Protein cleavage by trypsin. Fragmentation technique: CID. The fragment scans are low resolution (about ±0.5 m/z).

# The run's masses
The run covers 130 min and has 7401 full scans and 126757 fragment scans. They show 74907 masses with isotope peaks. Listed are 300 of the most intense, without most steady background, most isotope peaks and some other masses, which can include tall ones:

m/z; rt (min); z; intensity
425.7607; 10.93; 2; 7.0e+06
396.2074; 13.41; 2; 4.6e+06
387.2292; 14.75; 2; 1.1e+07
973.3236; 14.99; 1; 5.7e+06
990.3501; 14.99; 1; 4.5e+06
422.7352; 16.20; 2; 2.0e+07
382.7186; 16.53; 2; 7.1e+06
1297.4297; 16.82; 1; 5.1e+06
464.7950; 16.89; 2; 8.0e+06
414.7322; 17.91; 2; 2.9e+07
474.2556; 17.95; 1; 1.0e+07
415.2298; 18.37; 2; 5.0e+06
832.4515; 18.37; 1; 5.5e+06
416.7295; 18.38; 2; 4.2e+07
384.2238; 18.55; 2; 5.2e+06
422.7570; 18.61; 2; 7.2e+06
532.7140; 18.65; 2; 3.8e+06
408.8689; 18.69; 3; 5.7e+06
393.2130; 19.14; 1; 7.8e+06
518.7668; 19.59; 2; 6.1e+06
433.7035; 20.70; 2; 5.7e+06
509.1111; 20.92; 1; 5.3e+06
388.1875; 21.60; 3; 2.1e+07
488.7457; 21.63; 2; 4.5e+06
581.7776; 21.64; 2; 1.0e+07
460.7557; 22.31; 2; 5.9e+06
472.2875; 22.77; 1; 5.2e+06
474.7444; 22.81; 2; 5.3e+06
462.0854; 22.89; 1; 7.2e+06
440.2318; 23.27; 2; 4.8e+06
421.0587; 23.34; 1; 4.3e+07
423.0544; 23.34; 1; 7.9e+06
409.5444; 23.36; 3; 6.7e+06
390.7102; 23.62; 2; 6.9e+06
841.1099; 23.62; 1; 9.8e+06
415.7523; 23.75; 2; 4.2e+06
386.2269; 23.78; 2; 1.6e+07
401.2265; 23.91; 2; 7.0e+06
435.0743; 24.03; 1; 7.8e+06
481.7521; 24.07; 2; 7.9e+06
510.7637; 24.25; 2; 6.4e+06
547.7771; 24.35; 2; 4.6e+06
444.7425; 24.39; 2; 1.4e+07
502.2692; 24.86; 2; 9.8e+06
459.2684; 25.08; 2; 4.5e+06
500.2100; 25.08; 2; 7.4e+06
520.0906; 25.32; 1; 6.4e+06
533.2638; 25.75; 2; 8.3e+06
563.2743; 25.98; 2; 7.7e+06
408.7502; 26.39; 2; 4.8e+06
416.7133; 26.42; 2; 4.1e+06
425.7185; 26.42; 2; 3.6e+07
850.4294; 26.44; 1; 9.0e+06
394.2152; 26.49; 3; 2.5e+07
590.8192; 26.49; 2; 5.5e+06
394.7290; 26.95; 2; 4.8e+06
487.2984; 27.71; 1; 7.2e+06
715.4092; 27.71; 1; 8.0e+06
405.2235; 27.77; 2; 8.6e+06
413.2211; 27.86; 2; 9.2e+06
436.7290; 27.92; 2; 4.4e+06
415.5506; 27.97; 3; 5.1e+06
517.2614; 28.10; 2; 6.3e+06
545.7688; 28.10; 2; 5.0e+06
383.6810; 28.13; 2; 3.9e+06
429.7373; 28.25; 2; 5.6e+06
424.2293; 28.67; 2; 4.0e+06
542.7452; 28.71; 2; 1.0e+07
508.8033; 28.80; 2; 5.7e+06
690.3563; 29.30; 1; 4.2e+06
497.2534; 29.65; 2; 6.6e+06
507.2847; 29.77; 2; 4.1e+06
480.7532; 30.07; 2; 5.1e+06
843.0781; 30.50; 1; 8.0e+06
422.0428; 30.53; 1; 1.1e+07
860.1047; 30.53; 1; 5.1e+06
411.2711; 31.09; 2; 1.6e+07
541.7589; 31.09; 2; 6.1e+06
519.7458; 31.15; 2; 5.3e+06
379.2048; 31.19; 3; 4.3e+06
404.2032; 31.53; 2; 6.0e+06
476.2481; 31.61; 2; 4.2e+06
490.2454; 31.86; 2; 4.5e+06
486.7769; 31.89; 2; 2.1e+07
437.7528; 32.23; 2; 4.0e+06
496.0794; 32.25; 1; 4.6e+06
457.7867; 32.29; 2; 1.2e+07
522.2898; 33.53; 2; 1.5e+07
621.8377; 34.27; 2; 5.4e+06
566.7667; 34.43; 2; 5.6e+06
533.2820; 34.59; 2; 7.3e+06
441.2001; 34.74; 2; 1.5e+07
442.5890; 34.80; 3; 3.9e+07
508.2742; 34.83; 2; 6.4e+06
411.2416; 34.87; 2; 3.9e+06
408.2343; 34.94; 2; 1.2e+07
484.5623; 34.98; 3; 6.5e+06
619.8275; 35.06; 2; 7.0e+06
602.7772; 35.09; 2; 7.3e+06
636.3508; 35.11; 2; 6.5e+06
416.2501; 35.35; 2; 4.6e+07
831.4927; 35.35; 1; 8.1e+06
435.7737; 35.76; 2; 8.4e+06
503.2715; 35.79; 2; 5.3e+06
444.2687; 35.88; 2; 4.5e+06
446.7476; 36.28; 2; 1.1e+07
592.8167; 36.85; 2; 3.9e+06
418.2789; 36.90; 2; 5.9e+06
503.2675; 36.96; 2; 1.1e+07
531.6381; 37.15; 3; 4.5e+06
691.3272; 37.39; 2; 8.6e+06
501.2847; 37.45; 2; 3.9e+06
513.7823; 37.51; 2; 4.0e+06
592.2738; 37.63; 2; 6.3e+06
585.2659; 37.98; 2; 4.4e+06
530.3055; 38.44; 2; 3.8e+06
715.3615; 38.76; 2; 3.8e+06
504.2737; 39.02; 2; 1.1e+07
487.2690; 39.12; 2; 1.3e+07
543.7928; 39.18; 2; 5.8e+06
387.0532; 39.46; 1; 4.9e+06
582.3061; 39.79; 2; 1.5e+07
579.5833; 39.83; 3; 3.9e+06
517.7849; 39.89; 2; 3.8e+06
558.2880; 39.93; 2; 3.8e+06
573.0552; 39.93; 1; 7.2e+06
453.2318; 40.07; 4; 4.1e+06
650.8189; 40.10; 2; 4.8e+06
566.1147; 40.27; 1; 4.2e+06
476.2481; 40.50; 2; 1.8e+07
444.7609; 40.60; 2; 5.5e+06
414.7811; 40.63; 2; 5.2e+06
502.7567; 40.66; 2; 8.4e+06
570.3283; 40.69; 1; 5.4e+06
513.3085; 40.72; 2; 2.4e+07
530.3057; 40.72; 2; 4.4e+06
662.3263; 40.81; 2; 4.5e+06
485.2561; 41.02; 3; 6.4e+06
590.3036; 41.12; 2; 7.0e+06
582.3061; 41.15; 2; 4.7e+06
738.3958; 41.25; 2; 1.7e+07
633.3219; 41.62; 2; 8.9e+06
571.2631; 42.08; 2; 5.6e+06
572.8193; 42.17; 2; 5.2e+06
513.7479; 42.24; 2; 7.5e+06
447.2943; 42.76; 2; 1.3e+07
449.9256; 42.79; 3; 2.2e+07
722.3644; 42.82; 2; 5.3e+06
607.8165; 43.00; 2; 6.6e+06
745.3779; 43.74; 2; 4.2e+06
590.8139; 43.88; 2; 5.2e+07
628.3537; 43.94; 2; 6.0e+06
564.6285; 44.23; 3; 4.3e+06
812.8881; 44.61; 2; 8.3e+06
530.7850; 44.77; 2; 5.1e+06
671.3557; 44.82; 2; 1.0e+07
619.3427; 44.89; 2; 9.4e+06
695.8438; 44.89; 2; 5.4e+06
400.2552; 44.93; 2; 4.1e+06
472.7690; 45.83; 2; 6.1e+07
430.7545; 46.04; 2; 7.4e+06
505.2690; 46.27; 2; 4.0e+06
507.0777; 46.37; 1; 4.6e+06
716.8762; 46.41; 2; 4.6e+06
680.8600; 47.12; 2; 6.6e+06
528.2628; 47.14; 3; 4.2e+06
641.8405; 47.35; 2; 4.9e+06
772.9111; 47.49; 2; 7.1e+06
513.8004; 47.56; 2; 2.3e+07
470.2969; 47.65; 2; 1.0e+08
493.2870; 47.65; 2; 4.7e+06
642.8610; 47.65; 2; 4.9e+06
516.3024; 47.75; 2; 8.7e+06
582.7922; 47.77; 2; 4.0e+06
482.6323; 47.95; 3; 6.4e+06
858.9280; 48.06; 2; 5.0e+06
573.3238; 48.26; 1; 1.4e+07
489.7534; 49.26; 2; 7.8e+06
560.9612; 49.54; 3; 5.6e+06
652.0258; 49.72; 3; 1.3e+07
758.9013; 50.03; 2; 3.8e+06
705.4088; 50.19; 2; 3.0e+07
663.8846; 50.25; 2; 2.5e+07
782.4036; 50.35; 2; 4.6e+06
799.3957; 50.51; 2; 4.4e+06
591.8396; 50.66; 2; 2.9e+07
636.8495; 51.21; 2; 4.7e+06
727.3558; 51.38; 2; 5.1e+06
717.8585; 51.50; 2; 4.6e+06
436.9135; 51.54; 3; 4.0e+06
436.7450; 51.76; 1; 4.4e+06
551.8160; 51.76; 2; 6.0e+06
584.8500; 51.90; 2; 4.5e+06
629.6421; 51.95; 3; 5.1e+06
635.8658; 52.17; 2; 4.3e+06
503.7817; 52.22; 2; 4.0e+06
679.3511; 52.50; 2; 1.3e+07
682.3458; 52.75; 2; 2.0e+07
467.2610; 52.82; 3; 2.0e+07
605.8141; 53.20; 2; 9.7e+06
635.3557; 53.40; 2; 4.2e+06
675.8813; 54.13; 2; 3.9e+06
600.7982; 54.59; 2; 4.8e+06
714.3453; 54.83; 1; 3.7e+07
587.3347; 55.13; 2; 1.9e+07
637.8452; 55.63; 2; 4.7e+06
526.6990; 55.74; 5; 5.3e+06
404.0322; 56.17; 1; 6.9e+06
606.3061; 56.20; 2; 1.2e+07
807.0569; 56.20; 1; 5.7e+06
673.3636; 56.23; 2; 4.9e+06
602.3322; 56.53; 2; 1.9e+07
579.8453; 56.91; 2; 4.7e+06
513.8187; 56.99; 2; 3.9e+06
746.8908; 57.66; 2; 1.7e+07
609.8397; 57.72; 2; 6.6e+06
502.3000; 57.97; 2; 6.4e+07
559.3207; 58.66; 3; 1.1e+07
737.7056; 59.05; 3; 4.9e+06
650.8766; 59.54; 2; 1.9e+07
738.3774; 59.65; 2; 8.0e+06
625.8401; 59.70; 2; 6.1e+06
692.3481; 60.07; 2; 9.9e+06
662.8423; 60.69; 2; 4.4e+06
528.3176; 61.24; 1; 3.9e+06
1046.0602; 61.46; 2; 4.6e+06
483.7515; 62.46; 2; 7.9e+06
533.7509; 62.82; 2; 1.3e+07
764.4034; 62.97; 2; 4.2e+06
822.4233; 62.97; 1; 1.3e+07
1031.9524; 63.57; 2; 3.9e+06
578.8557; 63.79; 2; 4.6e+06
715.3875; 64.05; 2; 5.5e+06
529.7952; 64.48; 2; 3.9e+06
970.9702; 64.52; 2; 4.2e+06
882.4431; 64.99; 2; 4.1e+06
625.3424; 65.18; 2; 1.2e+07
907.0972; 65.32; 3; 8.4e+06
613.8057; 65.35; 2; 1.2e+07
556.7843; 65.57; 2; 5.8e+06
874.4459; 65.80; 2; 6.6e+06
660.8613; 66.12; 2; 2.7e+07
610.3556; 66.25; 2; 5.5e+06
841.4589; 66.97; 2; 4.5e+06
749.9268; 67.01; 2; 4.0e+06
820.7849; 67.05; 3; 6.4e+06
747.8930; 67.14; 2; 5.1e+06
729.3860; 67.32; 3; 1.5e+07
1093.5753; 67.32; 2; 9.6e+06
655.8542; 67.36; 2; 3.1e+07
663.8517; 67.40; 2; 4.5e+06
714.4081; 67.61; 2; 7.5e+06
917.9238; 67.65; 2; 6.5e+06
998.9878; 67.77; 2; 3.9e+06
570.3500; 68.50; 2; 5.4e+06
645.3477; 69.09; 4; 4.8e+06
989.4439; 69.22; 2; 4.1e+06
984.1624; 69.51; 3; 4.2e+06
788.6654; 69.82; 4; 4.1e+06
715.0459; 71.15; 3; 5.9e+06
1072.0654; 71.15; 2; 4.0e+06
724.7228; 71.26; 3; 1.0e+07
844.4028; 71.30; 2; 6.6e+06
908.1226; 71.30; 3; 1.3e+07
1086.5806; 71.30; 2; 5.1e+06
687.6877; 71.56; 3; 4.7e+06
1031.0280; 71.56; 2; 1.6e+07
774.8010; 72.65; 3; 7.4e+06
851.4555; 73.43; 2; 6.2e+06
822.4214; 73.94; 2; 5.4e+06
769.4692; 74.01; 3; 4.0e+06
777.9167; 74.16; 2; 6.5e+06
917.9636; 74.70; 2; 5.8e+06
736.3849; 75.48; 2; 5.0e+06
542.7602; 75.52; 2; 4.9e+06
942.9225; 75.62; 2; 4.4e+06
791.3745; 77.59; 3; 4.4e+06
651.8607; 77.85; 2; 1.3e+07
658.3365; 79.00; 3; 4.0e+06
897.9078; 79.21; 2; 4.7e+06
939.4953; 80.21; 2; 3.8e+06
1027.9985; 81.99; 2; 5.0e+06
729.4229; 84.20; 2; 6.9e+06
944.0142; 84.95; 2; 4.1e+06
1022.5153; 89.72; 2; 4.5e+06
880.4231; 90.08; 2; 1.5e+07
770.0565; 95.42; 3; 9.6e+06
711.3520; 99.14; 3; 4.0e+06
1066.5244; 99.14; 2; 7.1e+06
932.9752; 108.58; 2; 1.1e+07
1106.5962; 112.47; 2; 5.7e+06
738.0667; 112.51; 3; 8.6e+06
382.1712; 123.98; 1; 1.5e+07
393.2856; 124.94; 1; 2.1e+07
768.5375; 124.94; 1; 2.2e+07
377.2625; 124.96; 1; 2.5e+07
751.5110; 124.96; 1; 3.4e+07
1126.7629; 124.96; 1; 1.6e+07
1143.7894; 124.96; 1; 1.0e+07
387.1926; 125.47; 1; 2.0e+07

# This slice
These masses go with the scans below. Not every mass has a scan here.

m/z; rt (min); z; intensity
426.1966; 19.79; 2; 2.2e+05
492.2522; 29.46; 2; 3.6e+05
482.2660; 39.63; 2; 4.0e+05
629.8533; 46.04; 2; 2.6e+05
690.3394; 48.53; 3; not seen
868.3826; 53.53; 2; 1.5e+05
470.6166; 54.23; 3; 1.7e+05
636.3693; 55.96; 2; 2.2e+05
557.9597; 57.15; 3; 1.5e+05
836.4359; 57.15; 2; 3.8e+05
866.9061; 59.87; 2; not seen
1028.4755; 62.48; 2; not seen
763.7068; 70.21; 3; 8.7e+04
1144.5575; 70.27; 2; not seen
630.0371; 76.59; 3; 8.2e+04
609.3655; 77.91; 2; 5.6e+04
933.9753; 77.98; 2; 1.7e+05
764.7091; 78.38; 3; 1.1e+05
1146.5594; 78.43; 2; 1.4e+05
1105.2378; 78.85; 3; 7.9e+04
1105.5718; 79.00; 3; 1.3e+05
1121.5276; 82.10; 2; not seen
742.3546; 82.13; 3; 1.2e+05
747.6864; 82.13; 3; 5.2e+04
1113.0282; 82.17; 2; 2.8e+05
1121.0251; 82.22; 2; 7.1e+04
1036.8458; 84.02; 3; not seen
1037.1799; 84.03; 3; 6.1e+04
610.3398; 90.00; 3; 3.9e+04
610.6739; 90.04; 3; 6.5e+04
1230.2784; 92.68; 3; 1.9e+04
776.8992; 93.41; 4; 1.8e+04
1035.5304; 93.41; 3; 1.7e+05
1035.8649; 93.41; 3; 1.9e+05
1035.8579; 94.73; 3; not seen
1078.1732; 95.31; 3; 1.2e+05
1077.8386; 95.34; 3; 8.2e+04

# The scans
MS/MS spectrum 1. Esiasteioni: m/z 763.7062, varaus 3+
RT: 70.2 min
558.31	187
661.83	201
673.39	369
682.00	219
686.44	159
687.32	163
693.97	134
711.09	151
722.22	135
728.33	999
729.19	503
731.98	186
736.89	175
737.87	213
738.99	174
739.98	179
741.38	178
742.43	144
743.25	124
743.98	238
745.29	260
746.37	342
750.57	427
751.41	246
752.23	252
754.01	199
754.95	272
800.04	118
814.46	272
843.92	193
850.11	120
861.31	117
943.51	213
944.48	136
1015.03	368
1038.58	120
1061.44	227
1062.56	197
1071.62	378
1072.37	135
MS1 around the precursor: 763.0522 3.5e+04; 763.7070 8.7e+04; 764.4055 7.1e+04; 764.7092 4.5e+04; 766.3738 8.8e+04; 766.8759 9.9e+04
Suggested sequence: IDENMEETVANVEGAQGQLLK picked at isotope +1
Estimated probability: 0.90
Peaks accounted for:
558.31 y_5
686.44 y_6
814.46 y_8
943.51 y_9
843.92 y_16^2
861.31 b_7
1061.44 b_9
673.39 b_12^2
737.87 b_13^2
1015.03 b_19^2
1071.62 b_20^2
944.48 y_9 M+1

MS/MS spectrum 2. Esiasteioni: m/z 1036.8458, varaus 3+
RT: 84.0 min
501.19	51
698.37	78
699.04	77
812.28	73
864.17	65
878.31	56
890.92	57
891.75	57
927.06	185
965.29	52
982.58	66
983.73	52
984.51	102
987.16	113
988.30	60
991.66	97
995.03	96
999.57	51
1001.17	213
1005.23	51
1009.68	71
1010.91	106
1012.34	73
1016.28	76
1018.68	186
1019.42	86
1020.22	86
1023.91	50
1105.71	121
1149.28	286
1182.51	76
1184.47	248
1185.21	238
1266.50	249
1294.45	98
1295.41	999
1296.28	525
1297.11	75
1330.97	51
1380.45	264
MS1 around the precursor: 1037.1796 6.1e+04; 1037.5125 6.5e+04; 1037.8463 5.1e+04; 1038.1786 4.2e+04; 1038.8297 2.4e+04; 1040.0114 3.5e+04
Suggested sequence: YWDLYASDELNDDLPGHLLTYPVAVTK
Estimated probability: 0.90
Peaks accounted for:
878.31 y_8
991.66 y_9
698.37 y_13^2
927.06 y_17^2
1105.71 y_20^2
1149.28 y_21^2
1184.47 y_22^2
1266.50 y_23^2
1380.45 y_25^2
982.58 y_26^3
812.28 b_6

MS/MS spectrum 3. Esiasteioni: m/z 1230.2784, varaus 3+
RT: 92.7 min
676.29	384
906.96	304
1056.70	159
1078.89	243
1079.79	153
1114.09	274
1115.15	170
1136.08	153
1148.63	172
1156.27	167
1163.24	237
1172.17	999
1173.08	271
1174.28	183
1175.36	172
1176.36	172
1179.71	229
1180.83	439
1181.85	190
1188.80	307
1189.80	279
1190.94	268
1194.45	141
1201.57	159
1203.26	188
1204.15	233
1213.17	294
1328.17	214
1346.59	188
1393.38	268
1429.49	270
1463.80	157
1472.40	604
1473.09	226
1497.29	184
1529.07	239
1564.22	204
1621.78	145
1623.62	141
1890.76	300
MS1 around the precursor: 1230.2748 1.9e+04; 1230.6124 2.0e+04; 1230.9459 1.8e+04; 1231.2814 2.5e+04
Suggested sequence: IMDSDALSADDLVGEAC[Carbamidomethyl]IPLEAVLQEGSLPPAVHR
Estimated probability: 0.90
Peaks accounted for:
676.29 y_6
906.96 y_17^2
1078.89 y_20^2
1172.17 y_22^2
1393.38 y_26^2
1472.40 y_28^2
1529.07 y_29^2
1564.22 y_30^2
1621.78 y_31^2
1346.59 b_13
1163.24 y_22-18^2

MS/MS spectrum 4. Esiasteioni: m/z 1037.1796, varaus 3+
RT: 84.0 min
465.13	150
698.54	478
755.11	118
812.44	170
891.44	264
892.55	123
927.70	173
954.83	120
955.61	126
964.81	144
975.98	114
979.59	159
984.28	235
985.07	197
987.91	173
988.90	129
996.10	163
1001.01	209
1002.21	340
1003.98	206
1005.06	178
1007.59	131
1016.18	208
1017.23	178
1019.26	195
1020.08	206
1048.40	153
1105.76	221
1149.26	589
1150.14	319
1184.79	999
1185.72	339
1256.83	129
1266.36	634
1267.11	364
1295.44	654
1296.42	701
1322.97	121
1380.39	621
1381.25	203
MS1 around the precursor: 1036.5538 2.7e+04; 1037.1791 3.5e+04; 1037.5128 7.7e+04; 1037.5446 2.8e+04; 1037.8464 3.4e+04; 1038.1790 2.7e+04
Suggested sequence: YWDLYASDELNDDLPGHLLTYPVAVTK picked at isotope +1
Estimated probability: 0.90
Peaks accounted for:
698.54 y_13^2
755.11 y_14^2
1048.40 y_19^2
1105.76 y_20^2
1149.26 y_21^2
1184.79 y_22^2
1266.36 y_23^2
1322.97 y_24^2
1380.39 y_25^2
465.13 b_3
1296.42 b_22^2
812.44 b_6 or y_15^2

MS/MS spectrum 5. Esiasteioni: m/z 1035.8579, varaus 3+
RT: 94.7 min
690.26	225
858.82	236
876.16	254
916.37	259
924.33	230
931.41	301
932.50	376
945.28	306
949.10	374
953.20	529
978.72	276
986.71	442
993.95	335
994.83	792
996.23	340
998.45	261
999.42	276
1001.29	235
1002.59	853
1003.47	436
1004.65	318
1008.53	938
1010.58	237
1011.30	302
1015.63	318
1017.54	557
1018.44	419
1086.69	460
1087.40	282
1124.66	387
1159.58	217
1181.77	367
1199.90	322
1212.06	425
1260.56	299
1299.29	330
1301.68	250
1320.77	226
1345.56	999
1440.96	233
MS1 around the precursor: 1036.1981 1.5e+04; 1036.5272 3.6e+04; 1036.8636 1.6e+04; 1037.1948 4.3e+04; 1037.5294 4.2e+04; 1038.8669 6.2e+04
Suggested sequence: AFVVPGLTDADGVGYVAQGEGVLTVIEN[Deamidated]GEK
Estimated probability: 0.80
Also possible: something unlisted 0.20
Peaks accounted for:
690.26 y_6
1159.58 y_11
1345.56 y_13
932.50 y_18^2
1010.58 y_20^2
1212.06 y_24^2
1002.59 b_21^2
1320.77 b_27-18^2

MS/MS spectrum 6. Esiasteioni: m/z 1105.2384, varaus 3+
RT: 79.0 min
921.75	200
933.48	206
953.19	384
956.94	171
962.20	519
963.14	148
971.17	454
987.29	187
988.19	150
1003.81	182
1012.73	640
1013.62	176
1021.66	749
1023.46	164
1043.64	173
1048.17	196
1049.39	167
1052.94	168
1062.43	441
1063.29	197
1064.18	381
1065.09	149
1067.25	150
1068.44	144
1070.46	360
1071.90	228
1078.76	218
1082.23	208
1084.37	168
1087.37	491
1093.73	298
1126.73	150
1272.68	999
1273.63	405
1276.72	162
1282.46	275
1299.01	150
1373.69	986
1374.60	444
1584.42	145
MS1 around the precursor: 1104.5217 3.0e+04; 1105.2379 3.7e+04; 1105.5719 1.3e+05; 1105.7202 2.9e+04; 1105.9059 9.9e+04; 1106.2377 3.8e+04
Suggested sequence: QPAGPKPGFMVEGTTIETVTPIPYDVVNDLK
Estimated probability: 0.60
Also possible: something unlisted 0.40
Peaks accounted for:
1062.43 y_9
1272.68 y_11
1373.69 y_12
921.75 b_18^2
971.17 b_19^2
1021.66 b_20^2
1070.46 b_21^2
1126.73 b_22^2
962.20 b_19-18^2
1012.73 b_20-18^2
1584.42 b_30^2 or y_30-18^2
1063.29 y_9 M+1
1273.63 y_11 M+1
1374.60 y_12 M+1

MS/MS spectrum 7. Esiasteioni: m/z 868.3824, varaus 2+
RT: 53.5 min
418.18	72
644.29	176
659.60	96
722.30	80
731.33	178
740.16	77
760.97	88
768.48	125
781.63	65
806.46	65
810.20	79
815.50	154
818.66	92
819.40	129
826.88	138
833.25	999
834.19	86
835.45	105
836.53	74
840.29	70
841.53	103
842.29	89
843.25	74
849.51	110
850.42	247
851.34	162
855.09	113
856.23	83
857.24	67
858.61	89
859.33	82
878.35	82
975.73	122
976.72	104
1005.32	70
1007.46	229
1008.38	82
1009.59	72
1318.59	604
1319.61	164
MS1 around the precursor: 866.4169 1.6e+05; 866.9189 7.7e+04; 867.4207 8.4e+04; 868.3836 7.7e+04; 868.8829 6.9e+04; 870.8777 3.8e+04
Suggested sequence: SLGC[Carbamidomethyl]PDVEFSPEDAGR
Estimated probability: 0.99
Peaks accounted for:
644.29 y_6
731.33 y_7
878.35 y_8
1007.46 y_9
1318.59 y_12
740.16 y_13^2
768.48 y_14^2
1005.32 b_9
840.29 b_8-18
859.33 p-18^2
1008.38 y_9 M+1
1319.61 y_12 M+1

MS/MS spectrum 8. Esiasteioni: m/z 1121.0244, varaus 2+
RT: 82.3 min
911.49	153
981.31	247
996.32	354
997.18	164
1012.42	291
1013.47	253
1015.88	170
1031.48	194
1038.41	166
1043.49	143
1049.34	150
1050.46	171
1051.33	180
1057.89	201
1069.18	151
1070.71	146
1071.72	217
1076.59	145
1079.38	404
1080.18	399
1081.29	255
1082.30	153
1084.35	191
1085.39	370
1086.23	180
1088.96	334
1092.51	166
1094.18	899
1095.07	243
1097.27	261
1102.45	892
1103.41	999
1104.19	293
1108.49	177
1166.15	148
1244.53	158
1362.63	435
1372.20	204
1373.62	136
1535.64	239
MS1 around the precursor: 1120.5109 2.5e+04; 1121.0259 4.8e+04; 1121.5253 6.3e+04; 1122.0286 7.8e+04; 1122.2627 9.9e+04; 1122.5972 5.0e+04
Suggested sequence: STGISLFYQM[Oxidation]TPESLEMYK
Estimated probability: 0.90
Peaks accounted for:
996.32 y_8
1097.27 y_9
1244.53 y_10
1535.64 y_12
997.18 y_8 M+1

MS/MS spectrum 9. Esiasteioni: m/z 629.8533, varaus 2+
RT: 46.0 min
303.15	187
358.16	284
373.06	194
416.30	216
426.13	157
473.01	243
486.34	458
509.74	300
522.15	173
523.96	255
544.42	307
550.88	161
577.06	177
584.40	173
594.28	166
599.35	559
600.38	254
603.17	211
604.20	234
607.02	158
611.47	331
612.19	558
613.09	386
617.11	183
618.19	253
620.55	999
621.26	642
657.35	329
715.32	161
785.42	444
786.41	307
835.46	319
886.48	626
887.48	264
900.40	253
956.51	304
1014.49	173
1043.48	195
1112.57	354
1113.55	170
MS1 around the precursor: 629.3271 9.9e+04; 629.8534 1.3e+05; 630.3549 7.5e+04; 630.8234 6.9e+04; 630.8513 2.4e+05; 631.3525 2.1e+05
Suggested sequence: SADVTQLQIGVK
Estimated probability: 0.99
Peaks accounted for:
303.15 y_3
416.30 y_4
544.42 y_5
657.35 y_6
785.42 y_7
886.48 y_8
550.88 y_10^2
373.06 b_4
715.32 b_7
956.51 b_9
1112.57 b_11
620.55 p-18^2
887.48 y_8 M+1
1113.55 b_11 M+1

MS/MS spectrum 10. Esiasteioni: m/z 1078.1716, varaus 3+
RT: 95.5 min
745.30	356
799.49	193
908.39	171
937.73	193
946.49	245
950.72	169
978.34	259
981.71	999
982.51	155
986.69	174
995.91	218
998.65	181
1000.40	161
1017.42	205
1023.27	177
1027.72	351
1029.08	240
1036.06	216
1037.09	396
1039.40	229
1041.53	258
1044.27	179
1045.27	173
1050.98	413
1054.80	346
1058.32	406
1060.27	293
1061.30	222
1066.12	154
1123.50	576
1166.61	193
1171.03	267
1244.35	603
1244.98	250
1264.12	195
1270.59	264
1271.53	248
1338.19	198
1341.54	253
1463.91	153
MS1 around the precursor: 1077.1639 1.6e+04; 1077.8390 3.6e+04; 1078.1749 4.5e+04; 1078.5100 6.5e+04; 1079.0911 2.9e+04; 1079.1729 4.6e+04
Suggested sequence: C[Carbamidomethyl]FVGGLAWATDDNNLQQAFSQYGEILDAK picked at isotope +1
Estimated probability: 0.85
Also possible: something unlisted 0.15
Peaks accounted for:
745.30 y_7
908.39 y_8
1123.50 y_10
1270.59 y_11
1341.54 y_12
799.49 y_14^2
1027.72 y_18^2
1171.03 y_21^2
1264.12 y_22^2
981.71 b_18^2
1054.80 b_19^2
1244.35 b_22^2
1271.53 y_11 M+1

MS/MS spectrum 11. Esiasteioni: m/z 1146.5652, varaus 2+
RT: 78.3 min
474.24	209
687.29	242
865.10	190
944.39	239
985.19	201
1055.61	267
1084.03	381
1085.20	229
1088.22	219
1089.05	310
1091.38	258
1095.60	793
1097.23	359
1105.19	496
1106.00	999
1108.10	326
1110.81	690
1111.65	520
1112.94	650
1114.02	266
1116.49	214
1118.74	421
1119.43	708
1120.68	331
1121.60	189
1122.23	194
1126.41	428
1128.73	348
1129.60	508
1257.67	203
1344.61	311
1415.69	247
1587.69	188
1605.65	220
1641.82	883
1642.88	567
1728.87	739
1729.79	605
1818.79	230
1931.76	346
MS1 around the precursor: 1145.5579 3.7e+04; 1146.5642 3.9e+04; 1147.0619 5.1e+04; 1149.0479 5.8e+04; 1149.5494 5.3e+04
Suggested sequence: YDTAISPEASQDDLVNVIWR
Estimated probability: 0.90
Peaks accounted for:
474.24 y_3
687.29 y_5
1129.60 y_9
1257.67 y_10
1344.61 y_11
1415.69 y_12
1641.82 y_14
1728.87 y_15
865.10 y_15^2
1605.65 b_15
1818.79 b_17
1587.69 b_15-18
1642.88 y_14 M+1
1729.79 y_15 M+1

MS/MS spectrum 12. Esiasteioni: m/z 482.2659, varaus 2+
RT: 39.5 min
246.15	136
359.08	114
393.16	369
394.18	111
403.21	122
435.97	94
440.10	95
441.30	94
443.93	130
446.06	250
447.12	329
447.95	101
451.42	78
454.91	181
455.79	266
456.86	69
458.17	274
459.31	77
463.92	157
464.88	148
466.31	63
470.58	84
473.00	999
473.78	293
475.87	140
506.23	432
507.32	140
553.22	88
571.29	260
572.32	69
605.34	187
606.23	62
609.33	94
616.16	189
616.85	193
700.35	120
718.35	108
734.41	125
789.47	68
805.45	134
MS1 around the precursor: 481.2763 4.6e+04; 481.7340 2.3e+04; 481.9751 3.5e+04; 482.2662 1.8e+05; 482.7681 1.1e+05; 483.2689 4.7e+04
Suggested sequence: GTAEVIFAR
Estimated probability: 0.99
Peaks accounted for:
246.15 y_2
393.16 y_3
506.23 y_4
605.34 y_5
734.41 y_6
805.45 y_7
403.21 y_7^2
359.08 b_4
458.17 b_5
571.29 b_6
718.35 b_7
789.47 b_8
440.10 b_5-18
553.22 b_6-18
700.35 b_7-18
473.00 p-18^2
394.18 y_3 M+1
459.31 b_5 M+1
507.32 y_4 M+1
572.32 b_6 M+1
606.23 y_5 M+1

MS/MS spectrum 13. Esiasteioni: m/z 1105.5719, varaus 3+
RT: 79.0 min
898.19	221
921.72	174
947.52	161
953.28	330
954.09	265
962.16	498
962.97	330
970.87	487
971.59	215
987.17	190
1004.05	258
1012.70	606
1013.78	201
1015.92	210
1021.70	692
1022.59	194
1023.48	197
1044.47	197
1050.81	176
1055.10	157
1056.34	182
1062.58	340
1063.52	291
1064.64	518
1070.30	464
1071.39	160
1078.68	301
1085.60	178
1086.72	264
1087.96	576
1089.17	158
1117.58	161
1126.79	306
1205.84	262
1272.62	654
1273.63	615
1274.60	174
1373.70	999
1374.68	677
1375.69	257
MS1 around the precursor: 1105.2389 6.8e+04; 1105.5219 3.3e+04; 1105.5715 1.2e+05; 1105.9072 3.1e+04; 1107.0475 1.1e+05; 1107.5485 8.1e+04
Suggested sequence: QPAGPKPGFMVEGTTIETVTPIPYDVVNDLK picked at isotope +1
Estimated probability: 0.60
Also possible: something unlisted 0.40
Peaks accounted for:
1062.58 y_9
1272.62 y_11
1373.70 y_12
921.72 b_18^2
970.87 b_19^2
1021.70 b_20^2
1070.30 b_21^2
1126.79 b_22^2
947.52 y_8-18
1044.47 y_9-18
1117.58 b_22-18^2
1063.52 y_9 M+1
1273.63 y_11 M+1
1374.68 y_12 M+1

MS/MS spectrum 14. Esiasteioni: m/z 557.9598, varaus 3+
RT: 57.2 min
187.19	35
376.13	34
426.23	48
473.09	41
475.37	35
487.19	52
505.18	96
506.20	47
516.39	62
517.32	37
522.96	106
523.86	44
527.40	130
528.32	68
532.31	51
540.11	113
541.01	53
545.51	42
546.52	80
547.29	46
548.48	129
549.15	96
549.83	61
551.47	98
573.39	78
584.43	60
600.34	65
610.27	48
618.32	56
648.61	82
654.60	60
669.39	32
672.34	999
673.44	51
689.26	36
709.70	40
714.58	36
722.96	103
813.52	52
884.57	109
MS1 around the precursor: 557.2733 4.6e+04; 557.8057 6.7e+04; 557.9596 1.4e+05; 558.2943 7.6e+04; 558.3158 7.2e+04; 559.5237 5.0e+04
Suggested sequence: NLEGLTVQQALESNR
Estimated probability: 0.99
Peaks accounted for:
376.13 y_3
505.18 y_4
618.32 y_5
689.26 y_6
522.96 y_9^2
573.39 y_10^2
722.96 y_13^2
527.40 b_5
584.43 b_11^2
648.61 b_12^2
487.19 y_4-18
672.34 y_6-17
610.27 b_6-18
673.44 y_6-17 M+1

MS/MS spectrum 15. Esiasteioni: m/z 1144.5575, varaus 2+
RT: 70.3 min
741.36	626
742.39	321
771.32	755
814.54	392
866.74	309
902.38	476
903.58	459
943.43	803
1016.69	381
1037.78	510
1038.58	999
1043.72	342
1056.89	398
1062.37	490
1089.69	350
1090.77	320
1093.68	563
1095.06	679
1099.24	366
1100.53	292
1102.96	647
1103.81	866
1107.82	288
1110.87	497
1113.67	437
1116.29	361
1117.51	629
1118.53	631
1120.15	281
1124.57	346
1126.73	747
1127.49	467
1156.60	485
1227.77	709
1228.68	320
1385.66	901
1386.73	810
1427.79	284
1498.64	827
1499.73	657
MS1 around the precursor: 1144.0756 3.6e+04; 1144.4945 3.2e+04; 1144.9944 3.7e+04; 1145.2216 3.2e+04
Suggested sequence: IDENMEETVANVEGAQGQLLK
Estimated probability: 0.90
Peaks accounted for:
814.54 y_8
943.43 y_9
1156.60 y_11
1227.77 y_12
1427.79 y_14
1228.68 y_12 M+1

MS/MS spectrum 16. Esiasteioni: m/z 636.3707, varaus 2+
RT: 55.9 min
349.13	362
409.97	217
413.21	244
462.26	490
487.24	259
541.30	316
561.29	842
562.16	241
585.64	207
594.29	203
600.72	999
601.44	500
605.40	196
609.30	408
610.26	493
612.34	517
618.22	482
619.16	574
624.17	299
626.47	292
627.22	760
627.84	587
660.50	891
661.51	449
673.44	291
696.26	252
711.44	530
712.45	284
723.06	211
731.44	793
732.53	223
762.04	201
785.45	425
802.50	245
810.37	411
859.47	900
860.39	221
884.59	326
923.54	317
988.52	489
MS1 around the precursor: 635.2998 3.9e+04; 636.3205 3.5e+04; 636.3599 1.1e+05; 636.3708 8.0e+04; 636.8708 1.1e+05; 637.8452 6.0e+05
Suggested sequence: LGLEGAAVVISSR
Estimated probability: 0.99
Peaks accounted for:
349.13 y_3
462.26 y_4
561.29 y_5
660.50 y_6
731.44 y_7
802.50 y_8
859.47 y_9
988.52 y_10
413.21 b_4
541.30 b_6
612.34 b_7
711.44 b_8
810.37 b_9
923.54 b_10
594.29 b_7-18
627.22 p-18^2
562.16 y_5 M+1
661.51 y_6 M+1
712.45 b_8 M+1
732.53 y_7 M+1
860.39 y_9 M+1

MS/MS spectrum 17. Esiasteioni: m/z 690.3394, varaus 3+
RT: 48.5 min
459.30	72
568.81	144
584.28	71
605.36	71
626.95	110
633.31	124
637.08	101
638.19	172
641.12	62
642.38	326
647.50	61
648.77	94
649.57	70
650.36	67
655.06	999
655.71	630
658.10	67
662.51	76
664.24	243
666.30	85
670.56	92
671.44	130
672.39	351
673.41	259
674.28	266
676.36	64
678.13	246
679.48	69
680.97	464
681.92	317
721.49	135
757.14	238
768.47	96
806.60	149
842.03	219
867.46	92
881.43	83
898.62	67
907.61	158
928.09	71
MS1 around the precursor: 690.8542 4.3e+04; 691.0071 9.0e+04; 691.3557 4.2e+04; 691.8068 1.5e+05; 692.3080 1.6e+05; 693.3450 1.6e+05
Suggested sequence: DGTIAVASAFPGHQEAVQDR
Estimated probability: 0.90
Peaks accounted for:
568.81 y_10^2
642.38 y_11^2
678.13 y_12^2
721.49 y_13^2
757.14 y_14^2
806.60 y_15^2
842.03 y_16^2
898.62 y_17^2
881.43 b_18-18^2
633.31 y_18^3 or y_11-18^2

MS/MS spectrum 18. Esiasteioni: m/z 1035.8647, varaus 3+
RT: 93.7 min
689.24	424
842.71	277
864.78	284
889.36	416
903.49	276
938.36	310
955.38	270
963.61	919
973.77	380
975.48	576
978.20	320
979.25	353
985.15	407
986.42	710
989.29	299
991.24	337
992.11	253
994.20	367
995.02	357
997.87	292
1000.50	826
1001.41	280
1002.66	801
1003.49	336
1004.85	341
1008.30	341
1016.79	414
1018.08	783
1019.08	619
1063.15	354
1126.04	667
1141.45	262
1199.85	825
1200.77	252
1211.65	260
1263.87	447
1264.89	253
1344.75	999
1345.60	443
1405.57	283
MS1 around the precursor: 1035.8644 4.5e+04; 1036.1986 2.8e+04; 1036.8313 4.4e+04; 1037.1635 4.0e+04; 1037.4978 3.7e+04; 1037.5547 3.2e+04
Suggested sequence: AFVVPGLTDADGVGYVAQGEGVLTVIENGEK picked at isotope +1
Estimated probability: 0.60
Also possible: something unlisted 0.40
Peaks accounted for:
689.24 y_6
889.36 y_8
903.49 y_17^2
973.77 b_20^2
1141.45 y_11-17
1002.66 y_9 or b_21^2
1344.75 y_13 or y_27^2

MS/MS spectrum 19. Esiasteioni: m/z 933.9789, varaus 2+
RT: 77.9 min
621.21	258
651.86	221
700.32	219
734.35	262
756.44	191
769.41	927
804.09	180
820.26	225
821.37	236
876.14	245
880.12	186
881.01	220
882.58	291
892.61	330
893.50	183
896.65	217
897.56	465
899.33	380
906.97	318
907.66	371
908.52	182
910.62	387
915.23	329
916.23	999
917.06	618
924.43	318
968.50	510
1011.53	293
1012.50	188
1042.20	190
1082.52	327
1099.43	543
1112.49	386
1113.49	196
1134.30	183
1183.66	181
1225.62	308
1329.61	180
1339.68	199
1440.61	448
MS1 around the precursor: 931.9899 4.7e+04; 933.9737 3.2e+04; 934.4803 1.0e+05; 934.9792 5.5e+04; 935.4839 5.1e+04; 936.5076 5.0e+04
Suggested sequence: ELAITNLTNYLTEESR
Estimated probability: 0.99
Peaks accounted for:
621.21 y_5
734.35 y_6
897.56 y_7
1011.53 y_8
1112.49 y_9
1225.62 y_10
1339.68 y_11
1440.61 y_12
804.09 y_14-18^2
1329.61 b_12-18
1012.50 y_8 M+1
1113.49 y_9 M+1

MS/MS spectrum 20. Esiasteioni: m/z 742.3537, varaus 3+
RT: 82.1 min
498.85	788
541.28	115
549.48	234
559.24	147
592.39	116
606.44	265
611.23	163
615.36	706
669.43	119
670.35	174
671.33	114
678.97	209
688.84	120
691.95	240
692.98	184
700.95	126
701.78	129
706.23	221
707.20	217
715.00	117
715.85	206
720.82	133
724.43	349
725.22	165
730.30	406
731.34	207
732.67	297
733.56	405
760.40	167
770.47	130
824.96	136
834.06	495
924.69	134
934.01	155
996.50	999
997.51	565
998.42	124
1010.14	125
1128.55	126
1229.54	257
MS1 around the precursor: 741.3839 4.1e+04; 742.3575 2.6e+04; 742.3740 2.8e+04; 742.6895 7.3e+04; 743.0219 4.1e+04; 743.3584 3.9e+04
Suggested sequence: STGISLFYQMTPESLEMYK
Estimated probability: 0.90
Peaks accounted for:
770.47 y_6
996.50 y_8
498.85 y_8^2
549.48 y_9^2
678.97 y_11^2
760.40 y_12^2
834.06 y_13^2
934.01 y_15^2
559.24 b_6
706.23 b_7
1128.55 b_10
1229.54 b_11
615.36 b_11^2
824.96 y_13-18^2
1010.14 y_17-18^2
541.28 b_6-18
606.44 b_11-18^2 or y_10-17^2

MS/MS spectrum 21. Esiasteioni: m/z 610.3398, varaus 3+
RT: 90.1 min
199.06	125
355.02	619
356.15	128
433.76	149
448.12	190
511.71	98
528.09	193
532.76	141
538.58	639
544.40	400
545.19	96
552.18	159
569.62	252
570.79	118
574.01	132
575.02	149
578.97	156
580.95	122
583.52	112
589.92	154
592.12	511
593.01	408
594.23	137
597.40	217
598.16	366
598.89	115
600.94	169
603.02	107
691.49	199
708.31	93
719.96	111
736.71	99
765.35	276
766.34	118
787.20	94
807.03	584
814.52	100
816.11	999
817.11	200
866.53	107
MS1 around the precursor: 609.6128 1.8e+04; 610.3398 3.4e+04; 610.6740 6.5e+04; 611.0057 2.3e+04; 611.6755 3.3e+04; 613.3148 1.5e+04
Suggested sequence: VVPADVVVLATGFLGDEK
Estimated probability: 0.90
Peaks accounted for:
448.12 y_4
708.31 y_6
355.02 y_6^2
765.35 y_7
866.53 y_8
433.76 y_8^2
816.11 y_16^2
199.06 b_2
532.76 b_11^2
691.49 b_14^2
719.96 b_15^2
766.34 y_7 M+1

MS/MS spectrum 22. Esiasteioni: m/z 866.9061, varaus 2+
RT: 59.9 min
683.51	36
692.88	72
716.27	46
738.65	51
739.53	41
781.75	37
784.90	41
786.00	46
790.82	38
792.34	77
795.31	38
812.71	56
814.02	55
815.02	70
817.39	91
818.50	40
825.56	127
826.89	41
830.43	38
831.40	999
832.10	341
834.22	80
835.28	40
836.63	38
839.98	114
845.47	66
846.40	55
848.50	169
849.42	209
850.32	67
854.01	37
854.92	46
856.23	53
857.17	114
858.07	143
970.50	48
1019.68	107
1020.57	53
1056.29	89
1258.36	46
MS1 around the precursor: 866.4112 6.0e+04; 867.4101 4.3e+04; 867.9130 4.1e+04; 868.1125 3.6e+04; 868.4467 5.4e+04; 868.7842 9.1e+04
Suggested sequence: FDVLSAQDPYGYETK
Estimated probability: 0.60
Also possible: something unlisted 0.40
Peaks accounted for:
857.17 y_7
848.50 a_8
858.07 p-18^2

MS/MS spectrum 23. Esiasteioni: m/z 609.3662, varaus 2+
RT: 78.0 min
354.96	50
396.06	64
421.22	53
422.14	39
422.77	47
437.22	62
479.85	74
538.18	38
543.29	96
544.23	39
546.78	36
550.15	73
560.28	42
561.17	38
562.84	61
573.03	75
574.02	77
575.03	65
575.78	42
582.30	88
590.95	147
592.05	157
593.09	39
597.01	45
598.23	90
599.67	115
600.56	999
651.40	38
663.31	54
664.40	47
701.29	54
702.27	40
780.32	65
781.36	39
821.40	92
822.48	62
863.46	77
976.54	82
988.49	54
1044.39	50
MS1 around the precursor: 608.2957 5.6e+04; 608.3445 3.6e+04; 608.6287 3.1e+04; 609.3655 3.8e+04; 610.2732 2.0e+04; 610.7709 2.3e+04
Suggested sequence: QIISLLEFVR
Estimated probability: 0.85
Also possible: something unlisted 0.15
Peaks accounted for:
421.22 y_3
550.15 y_4
663.31 y_5
863.46 y_7
976.54 y_8
651.40 b_6-17
780.32 b_7-17
600.56 p-18^2
781.36 b_7-17 M+1

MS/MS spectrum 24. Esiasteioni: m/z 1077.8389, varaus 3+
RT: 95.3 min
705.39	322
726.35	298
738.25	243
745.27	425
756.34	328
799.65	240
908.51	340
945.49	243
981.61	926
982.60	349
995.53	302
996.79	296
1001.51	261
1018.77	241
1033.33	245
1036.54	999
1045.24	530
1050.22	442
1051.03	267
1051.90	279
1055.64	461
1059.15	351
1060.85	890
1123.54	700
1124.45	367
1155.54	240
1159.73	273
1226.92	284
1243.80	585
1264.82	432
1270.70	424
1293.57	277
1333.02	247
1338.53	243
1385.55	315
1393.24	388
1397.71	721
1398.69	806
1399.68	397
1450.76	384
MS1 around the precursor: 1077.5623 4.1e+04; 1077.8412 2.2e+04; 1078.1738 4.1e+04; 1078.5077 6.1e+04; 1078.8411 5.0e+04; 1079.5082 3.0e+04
Suggested sequence: C[Carbamidomethyl]FVGGLAWATDDNNLQQAFSQYGEILDAK
Estimated probability: 0.90
Peaks accounted for:
908.51 y_8
1036.54 y_9
1123.54 y_10
1270.70 y_11
799.65 y_14^2
705.39 b_7
1293.57 b_12
981.61 b_18^2
1124.45 y_10 M+1

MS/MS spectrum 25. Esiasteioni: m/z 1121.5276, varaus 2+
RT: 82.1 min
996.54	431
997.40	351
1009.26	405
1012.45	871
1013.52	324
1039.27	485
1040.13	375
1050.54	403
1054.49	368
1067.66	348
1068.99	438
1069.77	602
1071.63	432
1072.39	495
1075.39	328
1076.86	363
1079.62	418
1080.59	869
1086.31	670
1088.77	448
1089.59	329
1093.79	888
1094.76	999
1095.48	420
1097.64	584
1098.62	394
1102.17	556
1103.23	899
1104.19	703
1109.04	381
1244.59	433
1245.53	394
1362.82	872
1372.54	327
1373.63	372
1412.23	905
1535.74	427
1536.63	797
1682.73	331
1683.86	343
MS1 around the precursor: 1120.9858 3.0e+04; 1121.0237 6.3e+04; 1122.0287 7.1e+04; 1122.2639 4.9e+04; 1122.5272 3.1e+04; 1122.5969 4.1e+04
Suggested sequence: STGISLFYQM[Oxidation]TPESLEMYK picked at isotope +1
Estimated probability: 0.80
Also possible: something unlisted 0.20
Peaks accounted for:
996.54 y_8
1097.64 y_9
1244.59 y_10
1372.54 y_11
1535.74 y_12
1682.73 y_13
1098.62 y_9 M+1
1245.53 y_10 M+1
1683.86 y_13 M+1

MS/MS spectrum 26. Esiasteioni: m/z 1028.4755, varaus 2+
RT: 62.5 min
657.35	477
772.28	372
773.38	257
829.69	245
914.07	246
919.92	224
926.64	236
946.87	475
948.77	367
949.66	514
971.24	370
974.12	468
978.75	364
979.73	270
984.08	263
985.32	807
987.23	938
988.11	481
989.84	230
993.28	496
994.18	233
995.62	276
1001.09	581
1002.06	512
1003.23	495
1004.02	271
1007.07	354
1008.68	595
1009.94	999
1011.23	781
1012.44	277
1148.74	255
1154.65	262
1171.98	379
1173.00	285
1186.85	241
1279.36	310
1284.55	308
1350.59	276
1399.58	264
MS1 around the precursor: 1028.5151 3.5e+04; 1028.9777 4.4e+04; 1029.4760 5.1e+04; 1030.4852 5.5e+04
Suggested sequence: VSMDVSSAMYNVDPVTGQR
Estimated probability: 0.90
Peaks accounted for:
657.35 y_6
772.28 y_7
985.32 y_9
1279.36 y_11
1350.59 y_12
978.75 y_18^2
1284.55 b_12
1399.58 b_13

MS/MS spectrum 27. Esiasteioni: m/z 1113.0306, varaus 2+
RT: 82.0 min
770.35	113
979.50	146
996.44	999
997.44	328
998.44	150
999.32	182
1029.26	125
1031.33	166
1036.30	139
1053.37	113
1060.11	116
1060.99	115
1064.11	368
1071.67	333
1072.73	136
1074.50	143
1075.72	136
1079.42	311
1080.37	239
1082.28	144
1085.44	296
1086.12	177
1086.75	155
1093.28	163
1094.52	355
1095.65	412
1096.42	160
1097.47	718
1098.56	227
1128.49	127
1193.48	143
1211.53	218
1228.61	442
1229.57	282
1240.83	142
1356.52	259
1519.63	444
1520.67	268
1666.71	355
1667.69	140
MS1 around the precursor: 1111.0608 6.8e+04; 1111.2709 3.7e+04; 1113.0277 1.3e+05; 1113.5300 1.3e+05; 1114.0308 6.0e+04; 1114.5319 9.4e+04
Same neutral mass as scan 20, at another charge and at about the same time. The peaks in common include scan 20's b_10, b_11, y_6 and y_8.
Suggested sequence: STGISLFYQMTPESLEMYK
Estimated probability: 0.90
Peaks accounted for:
770.35 y_6
996.44 y_8
1097.47 y_9
1228.61 y_10
1356.52 y_11
1519.63 y_12
1666.71 y_13
1128.49 b_10
1229.57 b_11
979.50 b_9-18
1211.53 b_11-18 or y_10-17
1098.56 y_9 M+1
1520.67 y_12 M+1
1667.69 y_13 M+1

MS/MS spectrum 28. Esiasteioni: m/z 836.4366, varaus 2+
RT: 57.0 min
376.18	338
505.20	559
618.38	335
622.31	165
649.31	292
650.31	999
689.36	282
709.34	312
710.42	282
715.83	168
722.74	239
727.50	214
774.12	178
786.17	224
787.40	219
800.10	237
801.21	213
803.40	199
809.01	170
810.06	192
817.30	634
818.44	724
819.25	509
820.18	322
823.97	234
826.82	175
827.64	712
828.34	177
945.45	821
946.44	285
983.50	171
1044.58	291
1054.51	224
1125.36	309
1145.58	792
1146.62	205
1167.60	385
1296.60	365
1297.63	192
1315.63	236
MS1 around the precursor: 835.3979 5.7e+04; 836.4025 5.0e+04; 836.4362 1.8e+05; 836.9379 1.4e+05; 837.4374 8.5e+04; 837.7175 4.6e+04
The same neutral mass as scan 14, in a different charge state and at about the same time. Recurring here: that scan's y_3, y_4, y_5, y_6 and y_13^2.
Suggested sequence: NLEGLTVQQALESNR
Estimated probability: 0.99
Peaks accounted for:
376.18 y_3
505.20 y_4
618.38 y_5
689.36 y_6
817.30 y_7
945.45 y_8
1044.58 y_9
1145.58 y_10
1315.63 y_12
722.74 y_13^2
727.50 b_7
983.50 b_9
1054.51 b_10
1167.60 b_11
1296.60 b_12
649.31 y_12-18^2
709.34 b_7-18
827.64 p-18^2
828.34 p-17^2
946.44 y_8 M+1
1146.62 y_10 M+1

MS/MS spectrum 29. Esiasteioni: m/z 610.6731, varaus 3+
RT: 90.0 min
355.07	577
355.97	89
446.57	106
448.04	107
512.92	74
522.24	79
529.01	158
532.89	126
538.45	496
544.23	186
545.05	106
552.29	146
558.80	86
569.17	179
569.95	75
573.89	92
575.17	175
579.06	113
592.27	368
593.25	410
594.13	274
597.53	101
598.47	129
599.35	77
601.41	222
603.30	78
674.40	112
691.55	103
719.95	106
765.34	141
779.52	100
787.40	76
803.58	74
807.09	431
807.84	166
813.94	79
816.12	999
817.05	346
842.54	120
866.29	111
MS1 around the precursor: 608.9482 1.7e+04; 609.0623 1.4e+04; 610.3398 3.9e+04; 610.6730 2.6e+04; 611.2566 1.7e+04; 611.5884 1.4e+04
Suggested sequence: VVPADVVVLATGFLGDEK picked at isotope +1
Estimated probability: 0.85
Also possible: something unlisted 0.15
Peaks accounted for:
448.04 y_4
765.34 y_7
866.29 y_8
575.17 y_11^2
674.40 y_13^2
816.12 y_16^2
779.52 b_8
446.57 b_9^2
532.89 b_11^2
691.55 b_14^2
719.95 b_15^2
544.23 y_5-17
552.29 b_12-18^2

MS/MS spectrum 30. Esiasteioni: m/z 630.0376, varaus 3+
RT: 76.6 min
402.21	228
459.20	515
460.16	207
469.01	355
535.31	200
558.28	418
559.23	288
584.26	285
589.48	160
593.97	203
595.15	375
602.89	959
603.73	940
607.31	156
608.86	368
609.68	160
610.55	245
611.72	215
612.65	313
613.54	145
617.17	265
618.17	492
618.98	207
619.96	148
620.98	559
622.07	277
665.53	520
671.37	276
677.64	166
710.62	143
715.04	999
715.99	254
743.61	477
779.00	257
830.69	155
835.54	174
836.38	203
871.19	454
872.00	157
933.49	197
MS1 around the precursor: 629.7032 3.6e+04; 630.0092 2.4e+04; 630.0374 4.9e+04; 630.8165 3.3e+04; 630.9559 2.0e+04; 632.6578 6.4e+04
Suggested sequence: KVQIPTSSLDFLVGALAK picked at isotope +1
Estimated probability: 0.99
Peaks accounted for:
402.21 y_4
459.20 y_5
558.28 y_6
671.37 y_7
933.49 y_9
830.69 y_16^2
535.31 b_10^2
608.86 b_11^2
665.53 b_12^2
715.04 b_13^2
743.61 b_14^2
779.00 b_15^2
835.54 b_16^2
871.19 b_17^2
460.16 y_5 M+1

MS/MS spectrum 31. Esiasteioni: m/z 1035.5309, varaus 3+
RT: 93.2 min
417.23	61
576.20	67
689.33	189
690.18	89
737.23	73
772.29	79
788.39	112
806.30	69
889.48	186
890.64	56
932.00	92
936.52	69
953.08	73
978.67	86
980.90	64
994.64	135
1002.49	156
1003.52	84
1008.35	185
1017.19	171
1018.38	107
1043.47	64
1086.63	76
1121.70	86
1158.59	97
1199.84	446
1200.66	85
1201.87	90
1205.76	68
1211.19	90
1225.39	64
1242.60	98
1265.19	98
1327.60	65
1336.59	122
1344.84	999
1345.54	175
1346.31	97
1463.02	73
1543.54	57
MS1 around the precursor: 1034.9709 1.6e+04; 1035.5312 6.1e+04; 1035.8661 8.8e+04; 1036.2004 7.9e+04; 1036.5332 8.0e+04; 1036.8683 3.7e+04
Suggested sequence: AFVVPGLTDADGVGYVAQGEGVLTVIENGEK
Estimated probability: 0.90
Peaks accounted for:
576.20 y_5
689.33 y_6
788.39 y_7
889.48 y_8
1002.49 y_9
1158.59 y_11
932.00 y_18^2
1211.19 y_24^2
1344.84 y_27^2
417.23 b_4
1086.63 b_11
1242.60 b_13
1265.19 b_26^2
1327.60 y_13-17
1199.84 b_25-18^2
690.18 y_6 M+1
890.64 y_8 M+1
1003.52 y_9 M+1

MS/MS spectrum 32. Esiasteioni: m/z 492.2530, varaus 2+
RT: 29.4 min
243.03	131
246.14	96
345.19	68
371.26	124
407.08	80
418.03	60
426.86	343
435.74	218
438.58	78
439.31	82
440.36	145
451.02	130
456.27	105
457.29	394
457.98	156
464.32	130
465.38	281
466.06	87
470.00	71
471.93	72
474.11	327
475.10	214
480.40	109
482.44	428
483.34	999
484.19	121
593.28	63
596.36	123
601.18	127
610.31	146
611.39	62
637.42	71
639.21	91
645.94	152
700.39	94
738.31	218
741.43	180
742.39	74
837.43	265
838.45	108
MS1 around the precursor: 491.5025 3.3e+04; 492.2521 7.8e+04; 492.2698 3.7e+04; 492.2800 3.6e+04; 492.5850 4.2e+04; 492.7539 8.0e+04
Suggested sequence: [Acetyl]-AEMQHVVK
Estimated probability: 0.98
Peaks accounted for:
246.14 y_2
345.19 y_3
482.44 y_4
610.31 y_5
741.43 y_6
371.26 y_6^2
435.74 y_7^2
243.03 b_2
639.21 b_5
738.31 b_6
837.43 b_7
464.32 y_4-18
593.28 y_5-17
426.86 y_7-18^2
483.34 p-18^2
611.39 y_5 M+1
742.39 y_6 M+1
838.45 b_7 M+1

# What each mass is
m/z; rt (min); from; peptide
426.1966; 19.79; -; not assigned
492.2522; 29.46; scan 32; [Acetyl]-AEMQHVVK
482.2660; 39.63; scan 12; GTAEVIFAR
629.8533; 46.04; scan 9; SADVTQLQIGVK
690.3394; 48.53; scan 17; DGTIAVASAFPGHQEAVQDR
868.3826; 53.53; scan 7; SLGC[Carbamidomethyl]PDVEFSPEDAGR
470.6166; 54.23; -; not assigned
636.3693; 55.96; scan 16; LGLEGAAVVISSR
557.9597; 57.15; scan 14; NLEGLTVQQALESNR
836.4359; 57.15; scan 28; NLEGLTVQQALESNR
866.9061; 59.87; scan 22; FDVLSAQDPYGYETK (uncertain)
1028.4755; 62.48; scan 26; VSMDVSSAMYNVDPVTGQR
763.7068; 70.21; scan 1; IDENMEETVANVEGAQGQLLK picked at isotope +1
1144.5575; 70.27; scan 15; IDENMEETVANVEGAQGQLLK
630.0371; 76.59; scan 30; KVQIPTSSLDFLVGALAK picked at isotope +1
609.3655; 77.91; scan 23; QIISLLEFVR
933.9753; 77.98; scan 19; ELAITNLTNYLTEESR
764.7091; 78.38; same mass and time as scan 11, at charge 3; YDTAISPEASQDDLVNVIWR
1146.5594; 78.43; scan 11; YDTAISPEASQDDLVNVIWR
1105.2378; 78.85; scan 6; QPAGPKPGFMVEGTTIETVTPIPYDVVNDLK (uncertain)
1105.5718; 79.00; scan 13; QPAGPKPGFMVEGTTIETVTPIPYDVVNDLK picked at isotope +1 (uncertain)
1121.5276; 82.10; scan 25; STGISLFYQM[Oxidation]TPESLEMYK picked at isotope +1 (uncertain)
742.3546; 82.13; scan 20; STGISLFYQMTPESLEMYK
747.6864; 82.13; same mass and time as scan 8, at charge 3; STGISLFYQM[Oxidation]TPESLEMYK
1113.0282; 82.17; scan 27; STGISLFYQMTPESLEMYK
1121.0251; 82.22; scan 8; STGISLFYQM[Oxidation]TPESLEMYK
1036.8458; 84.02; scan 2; YWDLYASDELNDDLPGHLLTYPVAVTK
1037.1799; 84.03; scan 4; YWDLYASDELNDDLPGHLLTYPVAVTK picked at isotope +1
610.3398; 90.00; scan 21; VVPADVVVLATGFLGDEK
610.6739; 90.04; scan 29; VVPADVVVLATGFLGDEK picked at isotope +1
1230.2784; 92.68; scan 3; IMDSDALSADDLVGEAC[Carbamidomethyl]IPLEAVLQEGSLPPAVHR
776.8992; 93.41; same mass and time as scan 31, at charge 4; AFVVPGLTDADGVGYVAQGEGVLTVIENGEK
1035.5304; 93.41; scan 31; AFVVPGLTDADGVGYVAQGEGVLTVIENGEK
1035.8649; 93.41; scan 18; AFVVPGLTDADGVGYVAQGEGVLTVIENGEK picked at isotope +1 (uncertain)
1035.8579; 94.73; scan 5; AFVVPGLTDADGVGYVAQGEGVLTVIEN[Deamidated]GEK (uncertain)
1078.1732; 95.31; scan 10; C[Carbamidomethyl]FVGGLAWATDDNNLQQAFSQYGEILDAK picked at isotope +1
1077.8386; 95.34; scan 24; C[Carbamidomethyl]FVGGLAWATDDNNLQQAFSQYGEILDAK